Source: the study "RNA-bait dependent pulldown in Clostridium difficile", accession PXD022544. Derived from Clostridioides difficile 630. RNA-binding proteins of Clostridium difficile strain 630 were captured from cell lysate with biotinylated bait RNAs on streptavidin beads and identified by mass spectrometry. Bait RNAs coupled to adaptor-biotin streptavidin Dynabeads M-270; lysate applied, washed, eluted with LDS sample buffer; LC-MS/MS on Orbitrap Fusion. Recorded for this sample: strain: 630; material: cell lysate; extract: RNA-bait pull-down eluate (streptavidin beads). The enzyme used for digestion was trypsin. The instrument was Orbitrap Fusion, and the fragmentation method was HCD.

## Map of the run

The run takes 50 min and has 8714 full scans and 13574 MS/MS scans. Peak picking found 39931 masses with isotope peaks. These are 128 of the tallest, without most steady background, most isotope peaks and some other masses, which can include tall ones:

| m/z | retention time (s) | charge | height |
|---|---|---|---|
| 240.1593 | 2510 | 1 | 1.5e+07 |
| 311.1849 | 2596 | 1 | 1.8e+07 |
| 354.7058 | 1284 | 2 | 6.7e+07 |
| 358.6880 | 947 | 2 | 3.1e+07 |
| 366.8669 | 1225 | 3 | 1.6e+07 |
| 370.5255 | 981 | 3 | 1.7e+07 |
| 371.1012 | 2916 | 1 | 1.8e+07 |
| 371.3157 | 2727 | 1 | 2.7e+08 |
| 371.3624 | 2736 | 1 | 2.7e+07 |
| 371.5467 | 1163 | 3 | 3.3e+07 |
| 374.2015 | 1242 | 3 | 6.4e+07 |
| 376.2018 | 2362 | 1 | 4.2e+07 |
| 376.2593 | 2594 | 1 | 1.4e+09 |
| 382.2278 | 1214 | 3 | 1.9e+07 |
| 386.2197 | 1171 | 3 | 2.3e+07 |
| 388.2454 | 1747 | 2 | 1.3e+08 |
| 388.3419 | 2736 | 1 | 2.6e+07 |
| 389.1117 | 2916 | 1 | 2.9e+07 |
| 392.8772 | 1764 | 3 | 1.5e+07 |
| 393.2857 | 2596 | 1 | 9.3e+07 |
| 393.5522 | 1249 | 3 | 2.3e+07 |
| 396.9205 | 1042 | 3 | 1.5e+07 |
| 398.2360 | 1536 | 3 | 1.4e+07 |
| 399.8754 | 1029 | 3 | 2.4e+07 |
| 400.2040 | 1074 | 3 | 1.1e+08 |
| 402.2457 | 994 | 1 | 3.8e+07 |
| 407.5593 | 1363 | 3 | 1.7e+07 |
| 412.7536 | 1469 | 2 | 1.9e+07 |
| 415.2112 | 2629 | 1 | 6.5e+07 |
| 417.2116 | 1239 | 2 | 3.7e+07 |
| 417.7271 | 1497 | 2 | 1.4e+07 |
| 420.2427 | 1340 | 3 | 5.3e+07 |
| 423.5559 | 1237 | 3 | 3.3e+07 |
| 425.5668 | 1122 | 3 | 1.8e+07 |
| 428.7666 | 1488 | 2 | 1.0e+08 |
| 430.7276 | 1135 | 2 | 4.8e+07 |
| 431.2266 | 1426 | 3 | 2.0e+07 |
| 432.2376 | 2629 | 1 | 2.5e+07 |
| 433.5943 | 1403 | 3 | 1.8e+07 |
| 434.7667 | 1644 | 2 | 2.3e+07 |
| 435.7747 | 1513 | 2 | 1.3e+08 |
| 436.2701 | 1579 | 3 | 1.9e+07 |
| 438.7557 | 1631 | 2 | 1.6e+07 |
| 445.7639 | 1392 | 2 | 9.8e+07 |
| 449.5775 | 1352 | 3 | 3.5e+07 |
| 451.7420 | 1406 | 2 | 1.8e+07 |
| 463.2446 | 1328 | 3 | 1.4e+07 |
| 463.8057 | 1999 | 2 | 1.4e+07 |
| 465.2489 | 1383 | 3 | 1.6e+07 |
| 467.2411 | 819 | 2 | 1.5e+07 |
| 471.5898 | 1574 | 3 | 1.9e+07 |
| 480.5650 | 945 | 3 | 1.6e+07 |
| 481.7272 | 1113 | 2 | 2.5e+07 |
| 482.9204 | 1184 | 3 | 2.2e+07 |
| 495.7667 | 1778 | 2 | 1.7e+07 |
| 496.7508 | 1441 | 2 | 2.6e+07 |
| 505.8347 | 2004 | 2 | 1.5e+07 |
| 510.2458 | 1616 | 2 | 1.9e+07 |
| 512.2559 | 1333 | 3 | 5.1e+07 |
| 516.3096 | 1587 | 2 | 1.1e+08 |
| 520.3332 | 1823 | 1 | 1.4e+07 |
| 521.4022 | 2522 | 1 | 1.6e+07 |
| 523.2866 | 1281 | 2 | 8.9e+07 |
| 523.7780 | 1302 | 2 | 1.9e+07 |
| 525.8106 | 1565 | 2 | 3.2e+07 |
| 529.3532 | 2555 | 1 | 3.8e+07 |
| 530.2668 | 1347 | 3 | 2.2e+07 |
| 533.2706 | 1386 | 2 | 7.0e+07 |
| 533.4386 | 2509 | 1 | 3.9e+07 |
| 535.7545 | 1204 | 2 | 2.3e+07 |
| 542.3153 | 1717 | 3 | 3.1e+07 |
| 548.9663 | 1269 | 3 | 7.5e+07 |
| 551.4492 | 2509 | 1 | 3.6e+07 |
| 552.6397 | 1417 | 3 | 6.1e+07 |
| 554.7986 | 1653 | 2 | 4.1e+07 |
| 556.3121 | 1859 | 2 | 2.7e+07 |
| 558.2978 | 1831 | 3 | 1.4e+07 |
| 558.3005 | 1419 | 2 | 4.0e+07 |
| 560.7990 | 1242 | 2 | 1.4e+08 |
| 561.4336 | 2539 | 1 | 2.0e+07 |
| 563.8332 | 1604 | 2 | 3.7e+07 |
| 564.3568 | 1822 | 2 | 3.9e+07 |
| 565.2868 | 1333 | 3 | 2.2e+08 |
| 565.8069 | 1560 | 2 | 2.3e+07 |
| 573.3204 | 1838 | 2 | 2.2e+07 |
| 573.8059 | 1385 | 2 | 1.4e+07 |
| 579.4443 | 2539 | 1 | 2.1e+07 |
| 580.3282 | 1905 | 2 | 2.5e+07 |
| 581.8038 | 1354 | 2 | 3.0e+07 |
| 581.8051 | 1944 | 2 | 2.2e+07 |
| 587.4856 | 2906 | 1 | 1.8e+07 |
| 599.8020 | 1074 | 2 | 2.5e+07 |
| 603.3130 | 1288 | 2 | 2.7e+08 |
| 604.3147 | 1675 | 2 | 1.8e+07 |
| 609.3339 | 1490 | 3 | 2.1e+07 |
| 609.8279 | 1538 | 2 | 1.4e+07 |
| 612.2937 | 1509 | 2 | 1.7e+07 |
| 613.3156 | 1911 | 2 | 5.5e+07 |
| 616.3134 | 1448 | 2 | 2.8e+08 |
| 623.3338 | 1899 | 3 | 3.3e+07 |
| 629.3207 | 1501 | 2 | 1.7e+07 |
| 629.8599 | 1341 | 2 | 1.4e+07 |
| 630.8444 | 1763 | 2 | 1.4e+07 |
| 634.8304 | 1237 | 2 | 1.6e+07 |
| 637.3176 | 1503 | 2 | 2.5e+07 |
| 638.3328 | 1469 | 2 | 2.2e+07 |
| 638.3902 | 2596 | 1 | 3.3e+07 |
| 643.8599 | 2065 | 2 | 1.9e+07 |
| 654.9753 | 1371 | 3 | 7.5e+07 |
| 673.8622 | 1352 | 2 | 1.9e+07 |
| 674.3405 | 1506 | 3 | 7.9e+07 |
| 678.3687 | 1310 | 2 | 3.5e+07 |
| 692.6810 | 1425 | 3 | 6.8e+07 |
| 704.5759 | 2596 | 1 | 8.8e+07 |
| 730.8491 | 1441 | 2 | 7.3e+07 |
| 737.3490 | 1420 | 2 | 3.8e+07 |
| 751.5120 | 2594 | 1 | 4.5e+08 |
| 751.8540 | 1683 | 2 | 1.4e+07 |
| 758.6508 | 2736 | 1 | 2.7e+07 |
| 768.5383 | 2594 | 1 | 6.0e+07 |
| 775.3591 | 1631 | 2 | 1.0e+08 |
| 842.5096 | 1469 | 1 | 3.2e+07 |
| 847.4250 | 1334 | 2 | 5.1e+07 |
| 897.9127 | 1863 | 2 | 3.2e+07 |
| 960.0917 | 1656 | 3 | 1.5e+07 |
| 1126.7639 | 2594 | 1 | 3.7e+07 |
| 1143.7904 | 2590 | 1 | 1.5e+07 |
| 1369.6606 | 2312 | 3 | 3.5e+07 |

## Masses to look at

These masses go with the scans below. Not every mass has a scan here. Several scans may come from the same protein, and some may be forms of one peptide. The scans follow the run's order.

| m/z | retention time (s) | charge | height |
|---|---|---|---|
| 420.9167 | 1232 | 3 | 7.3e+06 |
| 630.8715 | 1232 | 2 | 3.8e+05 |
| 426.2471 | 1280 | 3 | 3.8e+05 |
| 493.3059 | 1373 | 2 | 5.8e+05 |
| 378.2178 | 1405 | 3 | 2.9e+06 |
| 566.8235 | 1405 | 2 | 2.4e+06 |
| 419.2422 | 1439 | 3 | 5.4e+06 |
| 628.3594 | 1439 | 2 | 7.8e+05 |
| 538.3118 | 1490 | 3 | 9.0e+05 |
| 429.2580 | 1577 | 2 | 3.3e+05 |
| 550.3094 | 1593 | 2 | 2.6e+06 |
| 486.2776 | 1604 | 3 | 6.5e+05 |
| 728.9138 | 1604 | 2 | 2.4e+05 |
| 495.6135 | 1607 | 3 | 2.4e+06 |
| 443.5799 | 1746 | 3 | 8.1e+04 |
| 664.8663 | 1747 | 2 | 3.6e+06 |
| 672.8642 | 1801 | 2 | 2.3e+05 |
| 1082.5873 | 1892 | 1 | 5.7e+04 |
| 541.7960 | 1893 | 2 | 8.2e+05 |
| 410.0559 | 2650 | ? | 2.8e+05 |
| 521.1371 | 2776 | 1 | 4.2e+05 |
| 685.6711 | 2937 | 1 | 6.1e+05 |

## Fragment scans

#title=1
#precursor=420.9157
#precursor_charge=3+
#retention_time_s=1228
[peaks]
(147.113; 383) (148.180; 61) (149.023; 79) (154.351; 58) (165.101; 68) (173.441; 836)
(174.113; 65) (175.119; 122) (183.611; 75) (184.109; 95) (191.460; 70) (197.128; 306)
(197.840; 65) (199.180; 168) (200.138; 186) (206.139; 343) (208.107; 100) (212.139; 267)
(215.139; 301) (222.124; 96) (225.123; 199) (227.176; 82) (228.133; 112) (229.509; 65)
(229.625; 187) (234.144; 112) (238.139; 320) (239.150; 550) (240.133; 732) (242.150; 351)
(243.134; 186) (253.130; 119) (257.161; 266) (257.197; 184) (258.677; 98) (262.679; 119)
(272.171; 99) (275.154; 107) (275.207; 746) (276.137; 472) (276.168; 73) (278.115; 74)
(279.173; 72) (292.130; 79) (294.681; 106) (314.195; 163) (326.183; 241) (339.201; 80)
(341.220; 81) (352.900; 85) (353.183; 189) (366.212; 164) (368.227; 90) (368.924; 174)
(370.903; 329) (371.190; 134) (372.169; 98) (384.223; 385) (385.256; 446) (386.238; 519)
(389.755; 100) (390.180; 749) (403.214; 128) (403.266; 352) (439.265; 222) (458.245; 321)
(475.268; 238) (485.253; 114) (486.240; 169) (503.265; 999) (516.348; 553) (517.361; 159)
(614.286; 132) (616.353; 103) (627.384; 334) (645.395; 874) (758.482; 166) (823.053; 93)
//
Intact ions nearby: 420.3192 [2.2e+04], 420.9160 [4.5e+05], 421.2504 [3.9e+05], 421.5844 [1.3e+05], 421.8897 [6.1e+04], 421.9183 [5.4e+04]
Assignment: M[+15.9949]KNLLEIQKK 0.99
Source protein: Transcriptional regulator, SorC family (cggR, Q181U1)
Peak identities:
b4+ 503.265
y5+ 645.395
b3+ 390.180
y2+ 275.207
y4+ 516.348
y3-NH3+ 386.238
b2+ 276.137
y3-H2O+ 385.256
y1+ 147.113
y3+ 403.266
y5-H2O+ 627.384
b2-CH4SO+ 212.139
b3-CH4SO+ 326.183
a4+ 475.268
b4-CH4SO+ 439.265
EIQ-H2O internal 353.183
b4-H2O++ 243.134
y2-H2O+ 257.197
b4-NH3+ 486.240
y6+ 758.482
y5-H2O++ 314.195
EIQ internal 371.190
b4-H2O+ 485.253
b5+ 616.353
y4++ 258.677
b3-H2O+ 372.169
NLL internal 341.220

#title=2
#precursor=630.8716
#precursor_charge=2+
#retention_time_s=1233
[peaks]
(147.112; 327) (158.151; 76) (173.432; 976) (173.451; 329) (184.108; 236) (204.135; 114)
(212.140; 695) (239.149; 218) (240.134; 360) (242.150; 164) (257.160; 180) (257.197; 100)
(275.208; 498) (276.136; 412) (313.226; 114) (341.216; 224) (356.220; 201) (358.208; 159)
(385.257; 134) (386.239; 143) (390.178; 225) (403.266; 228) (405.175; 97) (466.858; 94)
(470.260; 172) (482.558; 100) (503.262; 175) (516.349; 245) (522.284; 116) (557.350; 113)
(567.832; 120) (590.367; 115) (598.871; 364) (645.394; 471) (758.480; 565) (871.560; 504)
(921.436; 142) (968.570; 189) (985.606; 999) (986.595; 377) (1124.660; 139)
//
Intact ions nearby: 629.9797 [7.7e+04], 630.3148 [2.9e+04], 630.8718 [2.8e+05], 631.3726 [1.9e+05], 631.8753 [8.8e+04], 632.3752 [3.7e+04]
Same neutral mass as scan 1, in a different charge state and at about the same time. Shared peaks include that scan's b3+, b4+, y1+, y2+, y3+, y4+, y5+ and y6+.
Assignment: M[+15.9949]KNLLEIQKK 0.99
Source protein: Transcriptional regulator, SorC family (cggR, Q181U1)
Peak identities:
y8+ 985.606
b2-CH4SO+ 212.140
y6+ 758.480
y7+ 871.560
y2+ 275.208
y5+ 645.394
b2+ 276.136
precursor-CH4SO++ 598.871
y1+ 147.112
y4+ 516.349
y3+ 403.266
b3+ 390.178
NLL internal 341.216
LLE internal 356.220
y8-NH3+ 968.570
QK internal 257.160
b4+ 503.262
NLLE internal 470.260
IQ internal 242.150
y3-NH3+ 386.239
y3-H2O+ 385.257
y9++ 557.350
y2-H2O+ 257.197

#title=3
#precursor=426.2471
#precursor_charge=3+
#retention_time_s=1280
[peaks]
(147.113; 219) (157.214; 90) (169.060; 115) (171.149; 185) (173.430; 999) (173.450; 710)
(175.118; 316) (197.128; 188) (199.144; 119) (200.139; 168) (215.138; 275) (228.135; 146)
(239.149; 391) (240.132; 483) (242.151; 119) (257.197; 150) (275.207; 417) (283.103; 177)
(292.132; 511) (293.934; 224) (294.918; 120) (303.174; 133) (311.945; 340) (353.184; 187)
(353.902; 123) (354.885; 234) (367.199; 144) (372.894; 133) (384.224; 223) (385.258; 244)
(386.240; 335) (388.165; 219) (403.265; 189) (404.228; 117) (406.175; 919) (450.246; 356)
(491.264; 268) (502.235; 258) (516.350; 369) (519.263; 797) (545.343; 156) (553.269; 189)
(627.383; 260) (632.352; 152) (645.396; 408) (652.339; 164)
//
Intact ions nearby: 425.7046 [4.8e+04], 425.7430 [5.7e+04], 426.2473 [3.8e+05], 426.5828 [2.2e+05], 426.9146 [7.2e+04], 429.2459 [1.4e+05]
Compared with scan 2, this peptide measures about 15.99 Da heavier. Recurring here: scan 2's y1+, y2+, y3+, y4+ and y5+. Shifted by that mass: scan 2's b2+ to 292.132, b3+ to 406.175, b4+ to 519.263.
Assignment: M[+31.9898]KNLLEIQKK 0.90
Source protein: Transcriptional regulator, SorC family (cggR, Q181U1)
Peak identities:
b3+ 406.175
b4+ 519.263
b2+ 292.132
y2+ 275.207
y5+ 645.396
y4+ 516.350
y3-NH3+ 386.240
a4+ 491.264
y5-H2O+ 627.383
b4-NH3+ 502.235
y3-H2O+ 385.258
b3-H2O+ 388.165
y1+ 147.113
y3+ 403.265
b5+ 632.352
y2-H2O+ 257.197

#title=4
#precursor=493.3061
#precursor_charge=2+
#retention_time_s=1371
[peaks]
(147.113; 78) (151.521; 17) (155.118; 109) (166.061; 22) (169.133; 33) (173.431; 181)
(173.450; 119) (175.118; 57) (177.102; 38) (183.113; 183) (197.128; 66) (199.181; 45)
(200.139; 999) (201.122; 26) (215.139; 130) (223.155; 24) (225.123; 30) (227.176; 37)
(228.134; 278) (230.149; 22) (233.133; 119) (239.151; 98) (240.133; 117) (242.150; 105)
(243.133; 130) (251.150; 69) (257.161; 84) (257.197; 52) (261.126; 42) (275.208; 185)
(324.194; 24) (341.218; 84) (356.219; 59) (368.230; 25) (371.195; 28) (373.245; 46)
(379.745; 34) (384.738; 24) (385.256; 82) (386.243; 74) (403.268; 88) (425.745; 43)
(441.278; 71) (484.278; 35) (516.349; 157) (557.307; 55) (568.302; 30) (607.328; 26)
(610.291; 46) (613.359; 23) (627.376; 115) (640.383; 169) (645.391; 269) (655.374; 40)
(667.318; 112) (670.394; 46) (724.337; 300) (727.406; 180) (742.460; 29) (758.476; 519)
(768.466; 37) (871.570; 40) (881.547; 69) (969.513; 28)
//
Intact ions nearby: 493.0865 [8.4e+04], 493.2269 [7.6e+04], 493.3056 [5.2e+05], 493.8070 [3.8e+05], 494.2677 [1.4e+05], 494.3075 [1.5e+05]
Compared with scan 1, this peptide measures about 275.13 Da lighter. The peaks in common include that scan's y1+, y2+, y3+, y4+, y5+ and y6+. Moved by the same mass: that scan's b4+ to 228.134 (b2+ here), b5+ to 341.218 (b3+ here).
Assignment: NLLEIQKK 0.99
Source protein: Transcriptional regulator, SorC family (cggR, Q181U1)
Peak identities:
a2+ 200.139
y6+ 758.476
b2+ 228.134
y5+ 645.391
y2+ 275.208
y4+ 516.349
LE-CO internal 215.139
LE internal 243.133
y5-H2O+ 627.376
IQ internal 242.150
y3+ 403.268
QK internal 257.161
b3+ 341.218
y3-H2O+ 385.256
y1+ 147.113
y3-NH3+ 386.243
LLE internal 356.219
y2-H2O+ 257.197
LL-CO internal 199.181
LL internal 227.176
LEIQ internal 484.278
y6++ 379.745
LE-H2O internal 225.123
EIQ internal 371.195
b3-NH3+ 324.194

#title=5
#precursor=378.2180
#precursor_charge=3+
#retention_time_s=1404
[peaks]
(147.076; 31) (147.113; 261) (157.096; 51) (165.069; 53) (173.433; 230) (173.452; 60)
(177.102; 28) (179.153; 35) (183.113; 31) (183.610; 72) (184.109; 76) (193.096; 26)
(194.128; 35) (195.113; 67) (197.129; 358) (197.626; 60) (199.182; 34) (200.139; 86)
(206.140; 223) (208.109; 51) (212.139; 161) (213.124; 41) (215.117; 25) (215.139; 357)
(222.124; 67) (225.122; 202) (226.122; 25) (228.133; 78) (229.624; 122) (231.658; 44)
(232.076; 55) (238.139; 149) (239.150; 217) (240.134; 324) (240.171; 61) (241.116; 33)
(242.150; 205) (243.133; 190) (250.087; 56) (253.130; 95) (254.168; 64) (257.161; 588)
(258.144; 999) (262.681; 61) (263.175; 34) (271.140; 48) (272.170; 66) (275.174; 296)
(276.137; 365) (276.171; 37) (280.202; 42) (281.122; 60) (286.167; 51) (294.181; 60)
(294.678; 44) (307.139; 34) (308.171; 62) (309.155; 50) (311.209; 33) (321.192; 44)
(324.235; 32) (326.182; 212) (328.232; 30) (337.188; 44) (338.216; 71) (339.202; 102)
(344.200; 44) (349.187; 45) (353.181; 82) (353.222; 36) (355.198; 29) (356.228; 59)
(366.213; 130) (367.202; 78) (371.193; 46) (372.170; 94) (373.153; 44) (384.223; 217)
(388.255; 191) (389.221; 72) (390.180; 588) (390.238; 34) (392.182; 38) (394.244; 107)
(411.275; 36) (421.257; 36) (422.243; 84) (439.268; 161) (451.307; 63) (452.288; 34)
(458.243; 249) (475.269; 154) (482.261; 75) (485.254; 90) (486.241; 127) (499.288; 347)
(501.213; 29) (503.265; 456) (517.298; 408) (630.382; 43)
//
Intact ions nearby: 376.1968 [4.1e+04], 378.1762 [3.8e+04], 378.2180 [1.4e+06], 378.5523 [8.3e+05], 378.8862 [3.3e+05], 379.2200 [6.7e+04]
Against scan 1, the neutral mass is about 128.09 Da lighter. Recurring here: scan 1's b2+, b3+, b4+ and y1+. Moved by the same mass: scan 1's y3+ to 275.174 (y2+ here), y4+ to 388.255 (y3+ here), y5+ to 517.298 (y4+ here), y6+ to 630.382 (y5+ here).
Assignment: M[+15.9949]KNLLEIQK 0.99
Source protein: Transcriptional regulator, SorC family (cggR, Q181U1)
Peak identities:
y2-NH3+ 258.144
b3+ 390.180
y2-H2O+ 257.161
b4+ 503.265
y4+ 517.298
b2+ 276.137
y4-H2O+ 499.288
y2+ 275.174
y1+ 147.113
b3-CH4SO+ 326.182
y3+ 388.255
b4-H2O++ 243.133
b2-CH4SO+ 212.139
b4-CH4SO+ 439.268
a4+ 475.269
b4-NH3+ 486.241
b3-H2O+ 372.170
b4-H2O+ 485.254
EIQ-H2O internal 353.181
KNL internal 356.228
EIQ internal 371.193
b3-NH3+ 373.153
y5+ 630.382

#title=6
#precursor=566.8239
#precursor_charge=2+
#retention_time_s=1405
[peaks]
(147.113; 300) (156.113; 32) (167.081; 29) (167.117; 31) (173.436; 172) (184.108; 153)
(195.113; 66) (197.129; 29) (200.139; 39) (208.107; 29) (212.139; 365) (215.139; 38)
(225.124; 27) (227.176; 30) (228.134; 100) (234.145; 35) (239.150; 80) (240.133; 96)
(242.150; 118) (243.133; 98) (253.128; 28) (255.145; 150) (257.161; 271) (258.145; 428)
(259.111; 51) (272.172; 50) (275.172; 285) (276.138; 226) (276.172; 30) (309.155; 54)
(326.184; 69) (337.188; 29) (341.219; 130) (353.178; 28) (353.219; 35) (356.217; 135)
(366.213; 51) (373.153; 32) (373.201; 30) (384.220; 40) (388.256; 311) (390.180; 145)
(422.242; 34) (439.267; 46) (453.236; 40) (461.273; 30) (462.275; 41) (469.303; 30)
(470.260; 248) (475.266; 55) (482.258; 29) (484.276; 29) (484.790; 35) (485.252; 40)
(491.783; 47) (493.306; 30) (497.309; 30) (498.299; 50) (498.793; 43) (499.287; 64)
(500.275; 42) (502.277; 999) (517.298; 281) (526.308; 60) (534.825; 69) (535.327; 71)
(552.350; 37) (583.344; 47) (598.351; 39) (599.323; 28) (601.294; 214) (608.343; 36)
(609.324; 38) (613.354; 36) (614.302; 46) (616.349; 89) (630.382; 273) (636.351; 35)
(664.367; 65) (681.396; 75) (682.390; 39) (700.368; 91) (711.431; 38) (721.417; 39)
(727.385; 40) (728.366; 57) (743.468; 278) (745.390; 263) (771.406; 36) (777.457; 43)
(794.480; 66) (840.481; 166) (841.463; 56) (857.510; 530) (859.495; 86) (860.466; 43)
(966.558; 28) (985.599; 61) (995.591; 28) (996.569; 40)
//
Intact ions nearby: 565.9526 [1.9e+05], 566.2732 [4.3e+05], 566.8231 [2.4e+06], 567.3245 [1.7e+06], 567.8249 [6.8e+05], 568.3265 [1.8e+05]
Same neutral mass as scan 5, at another charge and at about the same time. The peaks in common include scan 5's b2+, b3+, y1+, y2+, y3+, y4+ and y5+.
Assignment: M[+15.9949]KNLLEIQK 0.99
Source protein: Transcriptional regulator, SorC family (cggR, Q181U1)
Peak identities:
y7+ 857.510
y2-NH3+ 258.145
b2-CH4SO+ 212.139
y3+ 388.256
y1+ 147.113
y2+ 275.172
y4+ 517.298
y6+ 743.468
y5+ 630.382
y2-H2O+ 257.161
b6+ 745.390
NLLE internal 470.260
b2+ 276.138
b3+ 390.180
LLE internal 356.217
NLL internal 341.219
IQ internal 242.150
NL internal 228.134
b4-H2O++ 243.133
b5+ 616.349
b6-CH4SO+ 681.396
precursor-CH4SO++ iso1 535.327
b3-CH4SO+ 326.184
precursor-CH4SO++ 534.825
b7-CH4SO+ 794.480
y4-H2O+ 499.287
y8+ 985.599
b6-NH3+ 728.366
b2-NH3+ 259.111
b4-CH4SO+ 439.267
y4-NH3+ 500.275
b6-H2O+ 727.385
b4-H2O+ 485.252
NL-CO internal 200.139
b5-CH4SO+ 552.350
y5-NH3+ 613.354
y8-NH3++ 484.790
b3-NH3+ 373.153
LL internal 227.176
b6++ 373.201
y8++ 493.306
LLEI internal 469.303
LEIQ internal 484.276
b5-NH3+ 599.323

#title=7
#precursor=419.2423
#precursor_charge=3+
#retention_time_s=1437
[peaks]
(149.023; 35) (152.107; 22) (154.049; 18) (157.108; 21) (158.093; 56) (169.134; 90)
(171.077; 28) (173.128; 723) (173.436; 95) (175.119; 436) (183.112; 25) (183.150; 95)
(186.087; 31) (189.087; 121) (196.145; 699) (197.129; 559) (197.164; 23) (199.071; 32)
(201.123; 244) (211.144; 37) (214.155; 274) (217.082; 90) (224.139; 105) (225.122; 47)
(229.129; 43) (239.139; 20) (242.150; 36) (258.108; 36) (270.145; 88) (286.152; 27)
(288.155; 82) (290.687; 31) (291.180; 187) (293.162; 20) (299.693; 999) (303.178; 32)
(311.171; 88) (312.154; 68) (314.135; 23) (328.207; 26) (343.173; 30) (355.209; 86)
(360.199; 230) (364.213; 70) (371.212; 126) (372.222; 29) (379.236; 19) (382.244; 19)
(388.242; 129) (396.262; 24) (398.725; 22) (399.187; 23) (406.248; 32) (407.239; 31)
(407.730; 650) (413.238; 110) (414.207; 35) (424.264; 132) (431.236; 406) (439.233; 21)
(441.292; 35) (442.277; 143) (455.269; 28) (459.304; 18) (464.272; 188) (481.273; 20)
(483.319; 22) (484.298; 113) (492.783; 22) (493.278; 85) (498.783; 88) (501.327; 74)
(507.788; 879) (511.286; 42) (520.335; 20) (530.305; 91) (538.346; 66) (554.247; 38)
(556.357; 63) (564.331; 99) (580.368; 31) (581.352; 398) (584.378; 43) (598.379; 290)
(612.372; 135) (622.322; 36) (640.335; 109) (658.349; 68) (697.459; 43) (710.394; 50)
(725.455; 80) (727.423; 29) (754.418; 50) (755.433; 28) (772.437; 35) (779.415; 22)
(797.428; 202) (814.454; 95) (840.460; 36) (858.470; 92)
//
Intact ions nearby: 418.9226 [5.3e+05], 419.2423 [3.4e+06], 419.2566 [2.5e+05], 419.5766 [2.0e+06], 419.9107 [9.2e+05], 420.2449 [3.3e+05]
Assignment: QISLSEPIGRR 0.99
Source protein: Transcriptional regulator, SorC family (cggR, Q181U1)
Peak identities:
y5++ 299.693
y9++ 507.788
IS-CO internal 173.128
y7++ 407.730
y1+ 175.119
y5-NH3+ 581.352
y5+ 598.379
a2+ 214.155
IS internal 201.123
y7-NH3+ 797.428
y8++ 464.272
y5-NH3++ 291.180
PIGR internal 424.264
y3+ 388.242
y3-NH3+ 371.212
SE-CO internal 189.087
y4-NH3+ 484.298
precursor-H2O+++ 413.238
b6-H2O+ 640.335
b2-H2O+ 224.139
y10++ 564.331
y7+ 814.454
PI-CO internal 183.150
SE internal 217.082
SLS-H2O internal 270.145
y9-H2O++ 498.783
b3-H2O+ 311.171
y6-H2O++ 355.209
SLS internal 288.155
y4+ 501.327
y6++ 364.213
b3-NH3+ 312.154
y1-NH3+ 158.093
y6-NH3+ 710.394
b2-NH3+ 225.122
b5-H2O+ 511.286
PI internal 211.144
b2+ 242.150
SE-H2O internal 199.071
y6+ 727.423
y8-H2O++ 455.269
IS-H2O internal 183.112
SEP internal 314.135
y7-H2O++ 398.725
y1-H2O+ 157.108
Further peaks fit a co-eluting peptide: KIIAGELVAGGAR (3+, m/z 418.92): y3+ 303.178, y4+ 360.199, y5+ 431.236, y6+ 530.305, b6+ 612.372, b7+ 725.455

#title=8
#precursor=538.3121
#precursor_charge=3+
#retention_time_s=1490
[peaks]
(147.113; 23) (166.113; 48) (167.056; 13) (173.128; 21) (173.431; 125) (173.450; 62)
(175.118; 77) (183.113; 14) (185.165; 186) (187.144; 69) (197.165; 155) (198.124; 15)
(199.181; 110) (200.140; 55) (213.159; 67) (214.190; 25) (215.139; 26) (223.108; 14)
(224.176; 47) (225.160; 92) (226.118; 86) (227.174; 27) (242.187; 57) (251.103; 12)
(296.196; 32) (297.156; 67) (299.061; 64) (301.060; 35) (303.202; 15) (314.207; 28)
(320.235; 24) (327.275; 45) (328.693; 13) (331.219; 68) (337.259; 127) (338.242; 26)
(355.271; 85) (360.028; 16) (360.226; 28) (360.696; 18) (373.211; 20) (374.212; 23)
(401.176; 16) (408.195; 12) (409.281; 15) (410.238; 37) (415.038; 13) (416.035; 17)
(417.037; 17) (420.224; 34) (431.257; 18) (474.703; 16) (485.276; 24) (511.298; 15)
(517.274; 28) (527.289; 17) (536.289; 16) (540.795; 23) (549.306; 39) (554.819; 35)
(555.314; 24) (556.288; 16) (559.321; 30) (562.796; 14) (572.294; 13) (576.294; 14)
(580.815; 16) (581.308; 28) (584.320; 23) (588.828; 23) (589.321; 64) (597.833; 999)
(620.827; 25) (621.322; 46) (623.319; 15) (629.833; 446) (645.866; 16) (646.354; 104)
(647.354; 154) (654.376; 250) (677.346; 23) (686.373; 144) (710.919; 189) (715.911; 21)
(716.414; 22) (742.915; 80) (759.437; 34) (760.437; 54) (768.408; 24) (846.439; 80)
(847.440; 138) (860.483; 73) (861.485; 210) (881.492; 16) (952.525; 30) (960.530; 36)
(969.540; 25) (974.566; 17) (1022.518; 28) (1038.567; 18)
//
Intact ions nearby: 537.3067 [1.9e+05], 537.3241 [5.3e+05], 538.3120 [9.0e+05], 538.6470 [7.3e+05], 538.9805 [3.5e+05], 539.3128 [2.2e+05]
Assignment: KLIPQAIELM[+15.9949]ERR 0.99
Source protein: Transcriptional regulator, SorC family (cggR, Q181U1)
Peak identities:
y10-CH4SO++ 597.833
y10++ 629.833
y11-CH4SO++ 654.376
y12-CH4SO++ 710.919
y11++ 686.373
b3-H2O+ 337.259
b2-NH3+ 225.160
b3+ 355.271
y12++ 742.915
y1+ 175.118
y2+ 331.219
PQA internal 297.156
b2+ 242.187
y2++ 166.113
b2-H2O+ 224.176
y10-NH3++ 621.322
a3+ 327.275
y9-CH4SO++ 549.306
IPQA internal 410.238
y10+++ 420.224
y8++ 517.274
y9++ 581.308
b3-NH3+ 338.242
y10-H2O++ 620.827
a2+ 214.190
y8-CH4SO+ 969.540
y8-CH4SO++ 485.276
y5++ 360.696
y9-H2O++ 572.294
y5-CH4SO++ 328.693

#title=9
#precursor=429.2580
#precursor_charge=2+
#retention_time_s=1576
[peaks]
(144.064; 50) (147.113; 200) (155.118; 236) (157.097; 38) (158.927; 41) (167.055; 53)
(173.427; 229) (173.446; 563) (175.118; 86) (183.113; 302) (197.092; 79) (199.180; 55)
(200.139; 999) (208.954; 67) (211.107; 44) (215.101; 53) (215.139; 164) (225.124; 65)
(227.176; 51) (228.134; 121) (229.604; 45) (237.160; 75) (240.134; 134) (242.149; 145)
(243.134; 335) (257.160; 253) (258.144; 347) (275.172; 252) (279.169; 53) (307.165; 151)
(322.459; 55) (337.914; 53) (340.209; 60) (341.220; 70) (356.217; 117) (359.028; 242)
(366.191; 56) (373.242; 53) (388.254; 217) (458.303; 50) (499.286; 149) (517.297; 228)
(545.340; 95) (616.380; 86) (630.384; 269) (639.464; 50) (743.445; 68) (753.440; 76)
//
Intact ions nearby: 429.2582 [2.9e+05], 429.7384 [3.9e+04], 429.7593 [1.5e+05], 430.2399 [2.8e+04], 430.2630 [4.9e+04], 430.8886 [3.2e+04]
Relative to scan 4, the neutral mass is about 128.10 Da lighter. Shared peaks include that scan's b2+, b3+ and y1+. Shifted by that mass: scan 4's y3+ to 275.172 (y2+ here), y4+ to 388.254 (y3+ here), y5+ to 517.297 (y4+ here), y6+ to 630.384 (y5+ here).
Assignment: NLLEIQK 0.95
Source protein: Transcriptional regulator, SorC family (cggR, Q181U1)
Peak identities:
a2+ 200.139
y2-NH3+ 258.144
y5+ 630.384
y2-H2O+ 257.160
y2+ 275.172
y4+ 517.297
y3+ 388.254
y1+ 147.113
y4-H2O+ 499.286
b2+ 228.134
LLE internal 356.217
b3+ 341.220
b2-NH3+ 211.107

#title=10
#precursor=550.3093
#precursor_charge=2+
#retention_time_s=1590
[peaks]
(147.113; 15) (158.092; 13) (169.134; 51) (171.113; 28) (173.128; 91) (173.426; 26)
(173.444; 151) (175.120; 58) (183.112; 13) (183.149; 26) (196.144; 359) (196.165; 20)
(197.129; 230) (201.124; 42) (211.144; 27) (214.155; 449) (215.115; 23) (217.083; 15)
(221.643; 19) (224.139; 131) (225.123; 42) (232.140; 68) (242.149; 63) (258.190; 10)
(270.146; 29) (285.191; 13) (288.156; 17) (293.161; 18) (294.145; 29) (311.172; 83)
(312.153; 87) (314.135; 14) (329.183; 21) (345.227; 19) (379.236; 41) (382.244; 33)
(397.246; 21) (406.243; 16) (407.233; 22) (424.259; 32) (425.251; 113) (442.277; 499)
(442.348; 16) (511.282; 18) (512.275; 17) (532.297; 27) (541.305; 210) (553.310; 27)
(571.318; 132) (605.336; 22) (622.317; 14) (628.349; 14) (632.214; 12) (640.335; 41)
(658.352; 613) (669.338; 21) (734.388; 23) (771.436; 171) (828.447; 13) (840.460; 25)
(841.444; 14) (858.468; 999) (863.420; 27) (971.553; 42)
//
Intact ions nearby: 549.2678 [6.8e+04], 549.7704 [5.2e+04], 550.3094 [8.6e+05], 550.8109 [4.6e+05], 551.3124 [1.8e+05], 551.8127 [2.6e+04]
Against scan 7, this peptide measures about 156.10 Da lighter. Shared peaks include scan 7's b2+ and y1+. Shifted by that mass: that scan's y3+ to 232.140 (y2+ here), y4+ to 345.227 (y3+ here), y5+ to 442.277 (y4+ here), y6+ to 571.318 (y5+ here).
Assignment: QISLSEPIGR 0.99
Source protein: Transcriptional regulator, SorC family (cggR, Q181U1)
Peak identities:
y8+ 858.468
y4+ 442.277
a2+ 214.155
precursor-H2O++ 541.305
y7+ 771.436
y5+ 571.318
b2-H2O+ 224.139
y4-NH3+ 425.251
IS-CO internal 173.128
b3-NH3+ 312.153
b3-H2O+ 311.172
y2+ 232.140
b2+ 242.149
y1+ 175.120
IS internal 201.124
y9+ 971.553
b2-NH3+ 225.123
b6-H2O+ 640.335
b4-H2O+ 424.259
SLS-H2O internal 270.146
IG internal 171.113
PI internal 211.144
y5-H2O+ 553.310
PI-CO internal 183.149
y8-H2O+ 840.460
y2-NH3+ 215.115
b3+ 329.183
y3+ 345.227
b5-H2O+ 511.282
b5-NH3+ 512.275
SLS internal 288.156
SE internal 217.083
SEP internal 314.135
y8-NH3+ 841.444
IS-H2O internal 183.112
y1-NH3+ 158.092

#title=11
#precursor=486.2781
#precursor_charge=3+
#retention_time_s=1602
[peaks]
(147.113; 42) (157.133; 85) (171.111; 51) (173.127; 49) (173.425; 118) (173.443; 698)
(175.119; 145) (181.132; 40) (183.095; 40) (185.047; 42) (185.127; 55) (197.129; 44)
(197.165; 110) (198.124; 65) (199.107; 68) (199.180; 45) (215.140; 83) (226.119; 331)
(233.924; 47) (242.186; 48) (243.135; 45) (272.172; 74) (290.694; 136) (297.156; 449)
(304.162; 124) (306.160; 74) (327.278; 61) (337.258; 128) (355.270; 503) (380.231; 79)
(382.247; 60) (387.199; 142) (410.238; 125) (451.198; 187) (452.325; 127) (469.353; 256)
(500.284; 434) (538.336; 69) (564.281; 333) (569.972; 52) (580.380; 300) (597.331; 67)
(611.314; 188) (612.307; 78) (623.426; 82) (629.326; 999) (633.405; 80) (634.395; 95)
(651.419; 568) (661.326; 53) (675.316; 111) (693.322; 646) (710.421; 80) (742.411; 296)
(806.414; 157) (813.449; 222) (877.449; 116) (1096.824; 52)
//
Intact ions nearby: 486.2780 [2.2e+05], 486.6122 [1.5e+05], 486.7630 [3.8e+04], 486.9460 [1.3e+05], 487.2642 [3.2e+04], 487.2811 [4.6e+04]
Against scan 8, the neutral mass is about 156.10 Da lighter. Recurring here: scan 8's b2+, b3+ and y1+.
Assignment: KLIPQAIELM[+15.9949]ER 0.99
Source protein: Transcriptional regulator, SorC family (cggR, Q181U1)
Peak identities:
y5-CH4SO+ 629.326
y5+ 693.322
b6+ 651.419
b3+ 355.270
PQA internal 297.156
y4-CH4SO+ 500.284
y4+ 564.281
b5+ 580.380
y6-CH4SO+ 742.411
y7-CH4SO+ 813.449
y3+ 451.198
y6+ 806.414
y1+ 175.119
y3-CH4SO+ 387.199
b5++ 290.694
b3-H2O+ 337.258
b4+ 452.325
IPQA internal 410.238
y2+ 304.162
y7+ 877.449
y5-H2O+ 675.316
b6-NH3+ 634.395
a6+ 623.426
b6-H2O+ 633.405
a3+ 327.278
b2+ 242.186

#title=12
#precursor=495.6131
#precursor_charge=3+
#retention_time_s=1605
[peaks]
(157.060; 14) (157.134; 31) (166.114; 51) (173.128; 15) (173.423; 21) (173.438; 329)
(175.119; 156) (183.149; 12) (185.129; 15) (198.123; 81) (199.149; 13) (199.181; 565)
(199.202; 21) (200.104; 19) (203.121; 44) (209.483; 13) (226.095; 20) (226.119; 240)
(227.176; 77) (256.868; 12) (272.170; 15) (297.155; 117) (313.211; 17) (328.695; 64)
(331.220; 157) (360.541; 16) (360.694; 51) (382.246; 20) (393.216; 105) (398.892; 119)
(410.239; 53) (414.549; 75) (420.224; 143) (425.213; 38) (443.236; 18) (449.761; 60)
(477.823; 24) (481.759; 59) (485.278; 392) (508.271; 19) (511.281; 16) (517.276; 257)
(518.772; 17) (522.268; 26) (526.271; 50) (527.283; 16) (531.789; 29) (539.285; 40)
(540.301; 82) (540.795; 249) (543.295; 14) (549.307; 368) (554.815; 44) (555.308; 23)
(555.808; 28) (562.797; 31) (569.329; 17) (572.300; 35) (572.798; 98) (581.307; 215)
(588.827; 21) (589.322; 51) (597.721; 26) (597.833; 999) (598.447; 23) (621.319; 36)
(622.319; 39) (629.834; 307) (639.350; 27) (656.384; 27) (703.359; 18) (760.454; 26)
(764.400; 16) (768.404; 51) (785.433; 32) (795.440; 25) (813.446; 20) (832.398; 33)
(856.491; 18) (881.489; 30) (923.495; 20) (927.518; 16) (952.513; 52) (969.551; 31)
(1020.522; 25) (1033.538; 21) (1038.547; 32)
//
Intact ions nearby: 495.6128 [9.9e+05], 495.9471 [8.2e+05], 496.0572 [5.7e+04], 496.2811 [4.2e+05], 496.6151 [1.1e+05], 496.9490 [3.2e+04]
Relative to scan 8, the neutral mass is about 128.10 Da lighter. Shared peaks include that scan's y1+, y2+, y2++, y5++, y8++, y9++, y10++ and y10+++. Shifted by that mass: that scan's b3+ to 227.176 (b2+ here).
Assignment: LIPQAIELM[+15.9949]ERR 0.99
Source protein: Transcriptional regulator, SorC family (cggR, Q181U1)
Peak identities:
y10-CH4SO++ 597.833
a2+ 199.181
y8-CH4SO++ 485.278
y9-CH4SO++ 549.307
y10++ 629.834
y8++ 517.276
y9++ 581.307
y2+ 331.220
y1+ 175.119
y10+++ 420.224
PQA internal 297.155
y6-CH4SO++ 393.216
y9-NH3++ 572.798
b2+ 227.176
y5-CH4SO++ 328.695
y7-CH4SO++ 449.761
y7++ 481.759
IPQA internal 410.239
y2++ 166.114
y5++ 360.694
PQAIE internal 539.285
y6++ 425.213
y10-NH3++ 621.319
y9-H2O++ 572.300
y6-NH3+ 832.398
y8-CH4SO+ 969.551
y5-CH4SO+ 656.384
y8+ 1033.538
y8-H2O++ 508.271
y5-NH3+ 703.359
y3-NH3+ 443.236
y2-H2O+ 313.211

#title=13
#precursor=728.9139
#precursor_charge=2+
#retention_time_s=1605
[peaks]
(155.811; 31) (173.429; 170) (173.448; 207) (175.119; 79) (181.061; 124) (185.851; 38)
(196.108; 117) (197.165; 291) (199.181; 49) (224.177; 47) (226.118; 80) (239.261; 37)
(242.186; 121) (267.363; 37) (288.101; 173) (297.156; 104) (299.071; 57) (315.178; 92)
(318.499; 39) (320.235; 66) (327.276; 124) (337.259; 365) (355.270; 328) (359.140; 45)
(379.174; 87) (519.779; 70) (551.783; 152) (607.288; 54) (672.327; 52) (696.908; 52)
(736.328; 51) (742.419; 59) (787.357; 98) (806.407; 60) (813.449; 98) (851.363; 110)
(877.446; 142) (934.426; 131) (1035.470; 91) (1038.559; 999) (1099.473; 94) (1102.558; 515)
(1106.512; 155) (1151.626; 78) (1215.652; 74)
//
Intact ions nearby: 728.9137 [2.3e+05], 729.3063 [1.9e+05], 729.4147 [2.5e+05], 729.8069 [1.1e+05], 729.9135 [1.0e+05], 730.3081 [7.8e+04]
Same neutral mass as scan 11, at another charge and at about the same time. Recurring here: that scan's b2+, b3+, y1+, y6+ and y7+.
Assignment: KLIPQAIELM[+15.9949]ER 0.90
Source protein: Transcriptional regulator, SorC family (cggR, Q181U1)
Peak identities:
y9-CH4SO+ 1038.559
y9+ 1102.558
b3-H2O+ 337.259
b3+ 355.270
y9++ 551.783
y7+ 877.446
a3+ 327.276
b2+ 242.186
PQA internal 297.156
y7-CH4SO+ 813.449
y1+ 175.119
y10+ 1215.652
y9-CH4SO++ 519.779
y6+ 806.407
b2-H2O+ 224.177

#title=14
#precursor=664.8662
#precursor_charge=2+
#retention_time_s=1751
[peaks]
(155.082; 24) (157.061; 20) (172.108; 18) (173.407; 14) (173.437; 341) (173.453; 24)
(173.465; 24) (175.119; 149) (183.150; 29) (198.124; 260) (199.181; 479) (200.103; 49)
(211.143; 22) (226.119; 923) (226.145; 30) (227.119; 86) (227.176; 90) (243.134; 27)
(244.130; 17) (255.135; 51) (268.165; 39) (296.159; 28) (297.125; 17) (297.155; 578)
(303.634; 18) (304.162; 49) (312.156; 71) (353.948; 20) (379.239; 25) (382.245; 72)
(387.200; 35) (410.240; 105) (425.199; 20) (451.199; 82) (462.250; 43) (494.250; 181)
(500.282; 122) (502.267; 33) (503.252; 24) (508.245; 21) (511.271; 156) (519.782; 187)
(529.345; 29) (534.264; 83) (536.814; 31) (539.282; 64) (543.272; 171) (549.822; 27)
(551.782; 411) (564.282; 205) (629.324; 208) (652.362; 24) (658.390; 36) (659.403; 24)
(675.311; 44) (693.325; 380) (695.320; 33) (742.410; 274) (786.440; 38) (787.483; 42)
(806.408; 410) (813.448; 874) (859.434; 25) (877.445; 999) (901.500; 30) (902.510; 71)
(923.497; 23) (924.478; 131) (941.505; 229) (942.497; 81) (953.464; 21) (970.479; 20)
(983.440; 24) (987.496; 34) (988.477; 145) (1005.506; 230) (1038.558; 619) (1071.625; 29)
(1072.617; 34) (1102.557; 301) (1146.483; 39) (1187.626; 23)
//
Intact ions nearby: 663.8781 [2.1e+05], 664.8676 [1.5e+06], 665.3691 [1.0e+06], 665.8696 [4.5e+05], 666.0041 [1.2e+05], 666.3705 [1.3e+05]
Relative to scan 11, this peptide measures about 128.09 Da lighter. Recurring here: that scan's y1+, y2+, y3+, y4+, y5+, y6+ and y7+. Moved by the same mass: that scan's b3+ to 227.176 (b2+ here).
Assignment: LIPQAIELM[+15.9949]ER 0.99
Source protein: Transcriptional regulator, SorC family (cggR, Q181U1)
Peak identities:
y7+ 877.445
y7-CH4SO+ 813.448
y9-CH4SO+ 1038.558
PQA internal 297.155
a2+ 199.181
y9++ 551.782
y6+ 806.408
y5+ 693.325
y9+ 1102.557
y6-CH4SO+ 742.410
y8+ 1005.506
y8-CH4SO+ 941.505
y5-CH4SO+ 629.324
y4+ 564.282
y9-CH4SO++ 519.782
y8-H2O++ 494.250
y9-NH3++ 543.272
y1+ 175.119
y8-NH3+ 988.477
y4-CH4SO+ 500.282
IPQA internal 410.240
b2+ 227.176
y3+ 451.199
PQAIE internal 539.282
y2+ 304.162
y5-H2O+ 675.311
y3-CH4SO+ 387.200
y8-H2O+ 987.496
y7-H2O+ 859.434
y8++ 503.252

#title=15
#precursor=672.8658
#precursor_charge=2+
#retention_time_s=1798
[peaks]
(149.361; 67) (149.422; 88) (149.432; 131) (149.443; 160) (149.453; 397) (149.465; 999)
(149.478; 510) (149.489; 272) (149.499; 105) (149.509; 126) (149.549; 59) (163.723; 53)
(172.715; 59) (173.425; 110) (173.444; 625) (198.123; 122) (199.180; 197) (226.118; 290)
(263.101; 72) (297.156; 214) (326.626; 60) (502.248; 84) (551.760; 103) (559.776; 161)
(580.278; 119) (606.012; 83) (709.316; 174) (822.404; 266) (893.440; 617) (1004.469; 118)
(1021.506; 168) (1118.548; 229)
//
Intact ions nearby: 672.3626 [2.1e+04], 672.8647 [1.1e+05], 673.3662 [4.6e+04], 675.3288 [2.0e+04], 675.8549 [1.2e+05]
Compared with scan 14, this peptide measures about 16.00 Da heavier. Shifted by that mass: scan 14's y4+ to 580.278, y5+ to 709.316, y6+ to 822.404, y7+ to 893.440, y8+ to 1021.506.
Assignment: LIPQAIELM[+31.9898]ER 0.85
Source protein: Transcriptional regulator, SorC family (cggR, Q181U1)
Peak identities:
y7+ 893.440
y6+ 822.404
y9+ 1118.548
PQA internal 297.156
a2+ 199.180
y5+ 709.316
y8+ 1021.506
y9++ 559.776
y4+ 580.278
y8-NH3+ 1004.469
y8-H2O++ 502.248

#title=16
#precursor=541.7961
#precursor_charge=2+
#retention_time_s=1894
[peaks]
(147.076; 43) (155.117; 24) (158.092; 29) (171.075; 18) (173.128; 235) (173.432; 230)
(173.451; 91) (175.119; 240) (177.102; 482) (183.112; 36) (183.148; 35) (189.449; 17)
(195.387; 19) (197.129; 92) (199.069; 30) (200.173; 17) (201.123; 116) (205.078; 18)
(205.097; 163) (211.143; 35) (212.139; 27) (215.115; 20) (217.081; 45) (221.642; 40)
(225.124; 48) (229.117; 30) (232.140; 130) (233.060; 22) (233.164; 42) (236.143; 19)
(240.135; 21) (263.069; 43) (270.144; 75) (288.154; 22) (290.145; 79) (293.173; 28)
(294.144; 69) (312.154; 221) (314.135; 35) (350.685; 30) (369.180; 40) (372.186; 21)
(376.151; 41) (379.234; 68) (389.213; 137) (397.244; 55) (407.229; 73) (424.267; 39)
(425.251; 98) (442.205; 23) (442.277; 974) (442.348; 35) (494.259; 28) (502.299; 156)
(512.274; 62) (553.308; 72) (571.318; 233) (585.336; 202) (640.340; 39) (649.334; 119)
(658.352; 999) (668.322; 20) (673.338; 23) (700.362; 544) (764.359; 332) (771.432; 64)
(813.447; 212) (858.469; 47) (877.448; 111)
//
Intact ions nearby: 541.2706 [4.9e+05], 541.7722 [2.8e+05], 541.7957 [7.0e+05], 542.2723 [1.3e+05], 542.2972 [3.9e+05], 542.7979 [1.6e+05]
Relative to scan 10, this peptide measures about 17.03 Da lighter. Recurring here: scan 10's y1+, y2+, y4+, y5+, y7+ and y8+. Moved by the same mass: that scan's b2+ to 225.124, b3+ to 312.154.
Assignment: [-17.0265]-QISLSEPIGR 0.99
Source protein: Transcriptional regulator, SorC family (cggR, Q181U1)
Peak identities:
y6+ 658.352
y4+ 442.277
y1+ 175.119
IS-CO internal 173.128
y5+ 571.318
b3+ 312.154
y2+ 232.140
IS internal 201.123
y4-NH3+ 425.251
a2+ 197.129
SLS-H2O internal 270.144
b4-H2O+ 407.229
y5-H2O+ 553.308
b3-H2O+ 294.144
y7+ 771.432
b5+ 512.274
b2+ 225.124
y8+ 858.469
SE internal 217.081
y6-H2O+ 640.340
y4-H2O+ 424.267
IS-H2O internal 183.112
SEP internal 314.135
PI internal 211.143
PI-CO internal 183.148
SE-H2O internal 199.069
y1-NH3+ 158.092
b5-H2O+ 494.259
SLS internal 288.154
y2-NH3+ 215.115
Further peaks fit a co-eluting peptide: GFIDM[+15.9949]IVDR (2+, m/z 541.27): b2+ 205.097, y2+ 290.145, y3+ 389.213, y4+ 502.299, y5+ 649.334, y6+ 764.359, y7+ 877.448

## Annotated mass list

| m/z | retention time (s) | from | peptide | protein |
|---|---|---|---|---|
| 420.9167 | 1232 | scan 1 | M[+15.9949]KNLLEIQKK | cggR |
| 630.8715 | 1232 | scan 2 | M[+15.9949]KNLLEIQKK | cggR |
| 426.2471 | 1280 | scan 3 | M[+31.9898]KNLLEIQKK | cggR |
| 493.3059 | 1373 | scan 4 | NLLEIQKK | cggR |
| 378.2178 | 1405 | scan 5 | M[+15.9949]KNLLEIQK | cggR |
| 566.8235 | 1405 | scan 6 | M[+15.9949]KNLLEIQK | cggR |
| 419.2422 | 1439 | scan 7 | QISLSEPIGRR | cggR |
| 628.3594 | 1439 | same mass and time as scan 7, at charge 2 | QISLSEPIGRR | cggR |
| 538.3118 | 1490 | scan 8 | KLIPQAIELM[+15.9949]ERR | cggR |
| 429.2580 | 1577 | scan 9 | NLLEIQK | cggR |
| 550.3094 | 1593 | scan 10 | QISLSEPIGR | cggR |
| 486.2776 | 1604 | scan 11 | KLIPQAIELM[+15.9949]ER | cggR |
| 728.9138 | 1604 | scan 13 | KLIPQAIELM[+15.9949]ER | cggR |
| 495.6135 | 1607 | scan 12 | LIPQAIELM[+15.9949]ERR | cggR |
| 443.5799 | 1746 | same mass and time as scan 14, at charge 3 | LIPQAIELM[+15.9949]ER | cggR |
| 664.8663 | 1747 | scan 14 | LIPQAIELM[+15.9949]ER | cggR |
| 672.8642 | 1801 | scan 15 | LIPQAIELM[+31.9898]ER | cggR |
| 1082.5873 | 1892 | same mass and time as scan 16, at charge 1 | [-17.0265]-QISLSEPIGR | cggR |
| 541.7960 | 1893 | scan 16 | [-17.0265]-QISLSEPIGR | cggR |
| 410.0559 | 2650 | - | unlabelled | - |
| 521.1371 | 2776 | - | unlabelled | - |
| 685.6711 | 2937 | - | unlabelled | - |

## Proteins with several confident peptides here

- Scans 1, 2, 3, 4, 5, 6, 7, 8, 9, 10, 11, 12, 13, 14, 15 and 16: 10 peptides of Transcriptional regulator, SorC family (cggR, Q181U1). These scans cover residues 1-22 and 28-38 of its 340 residues.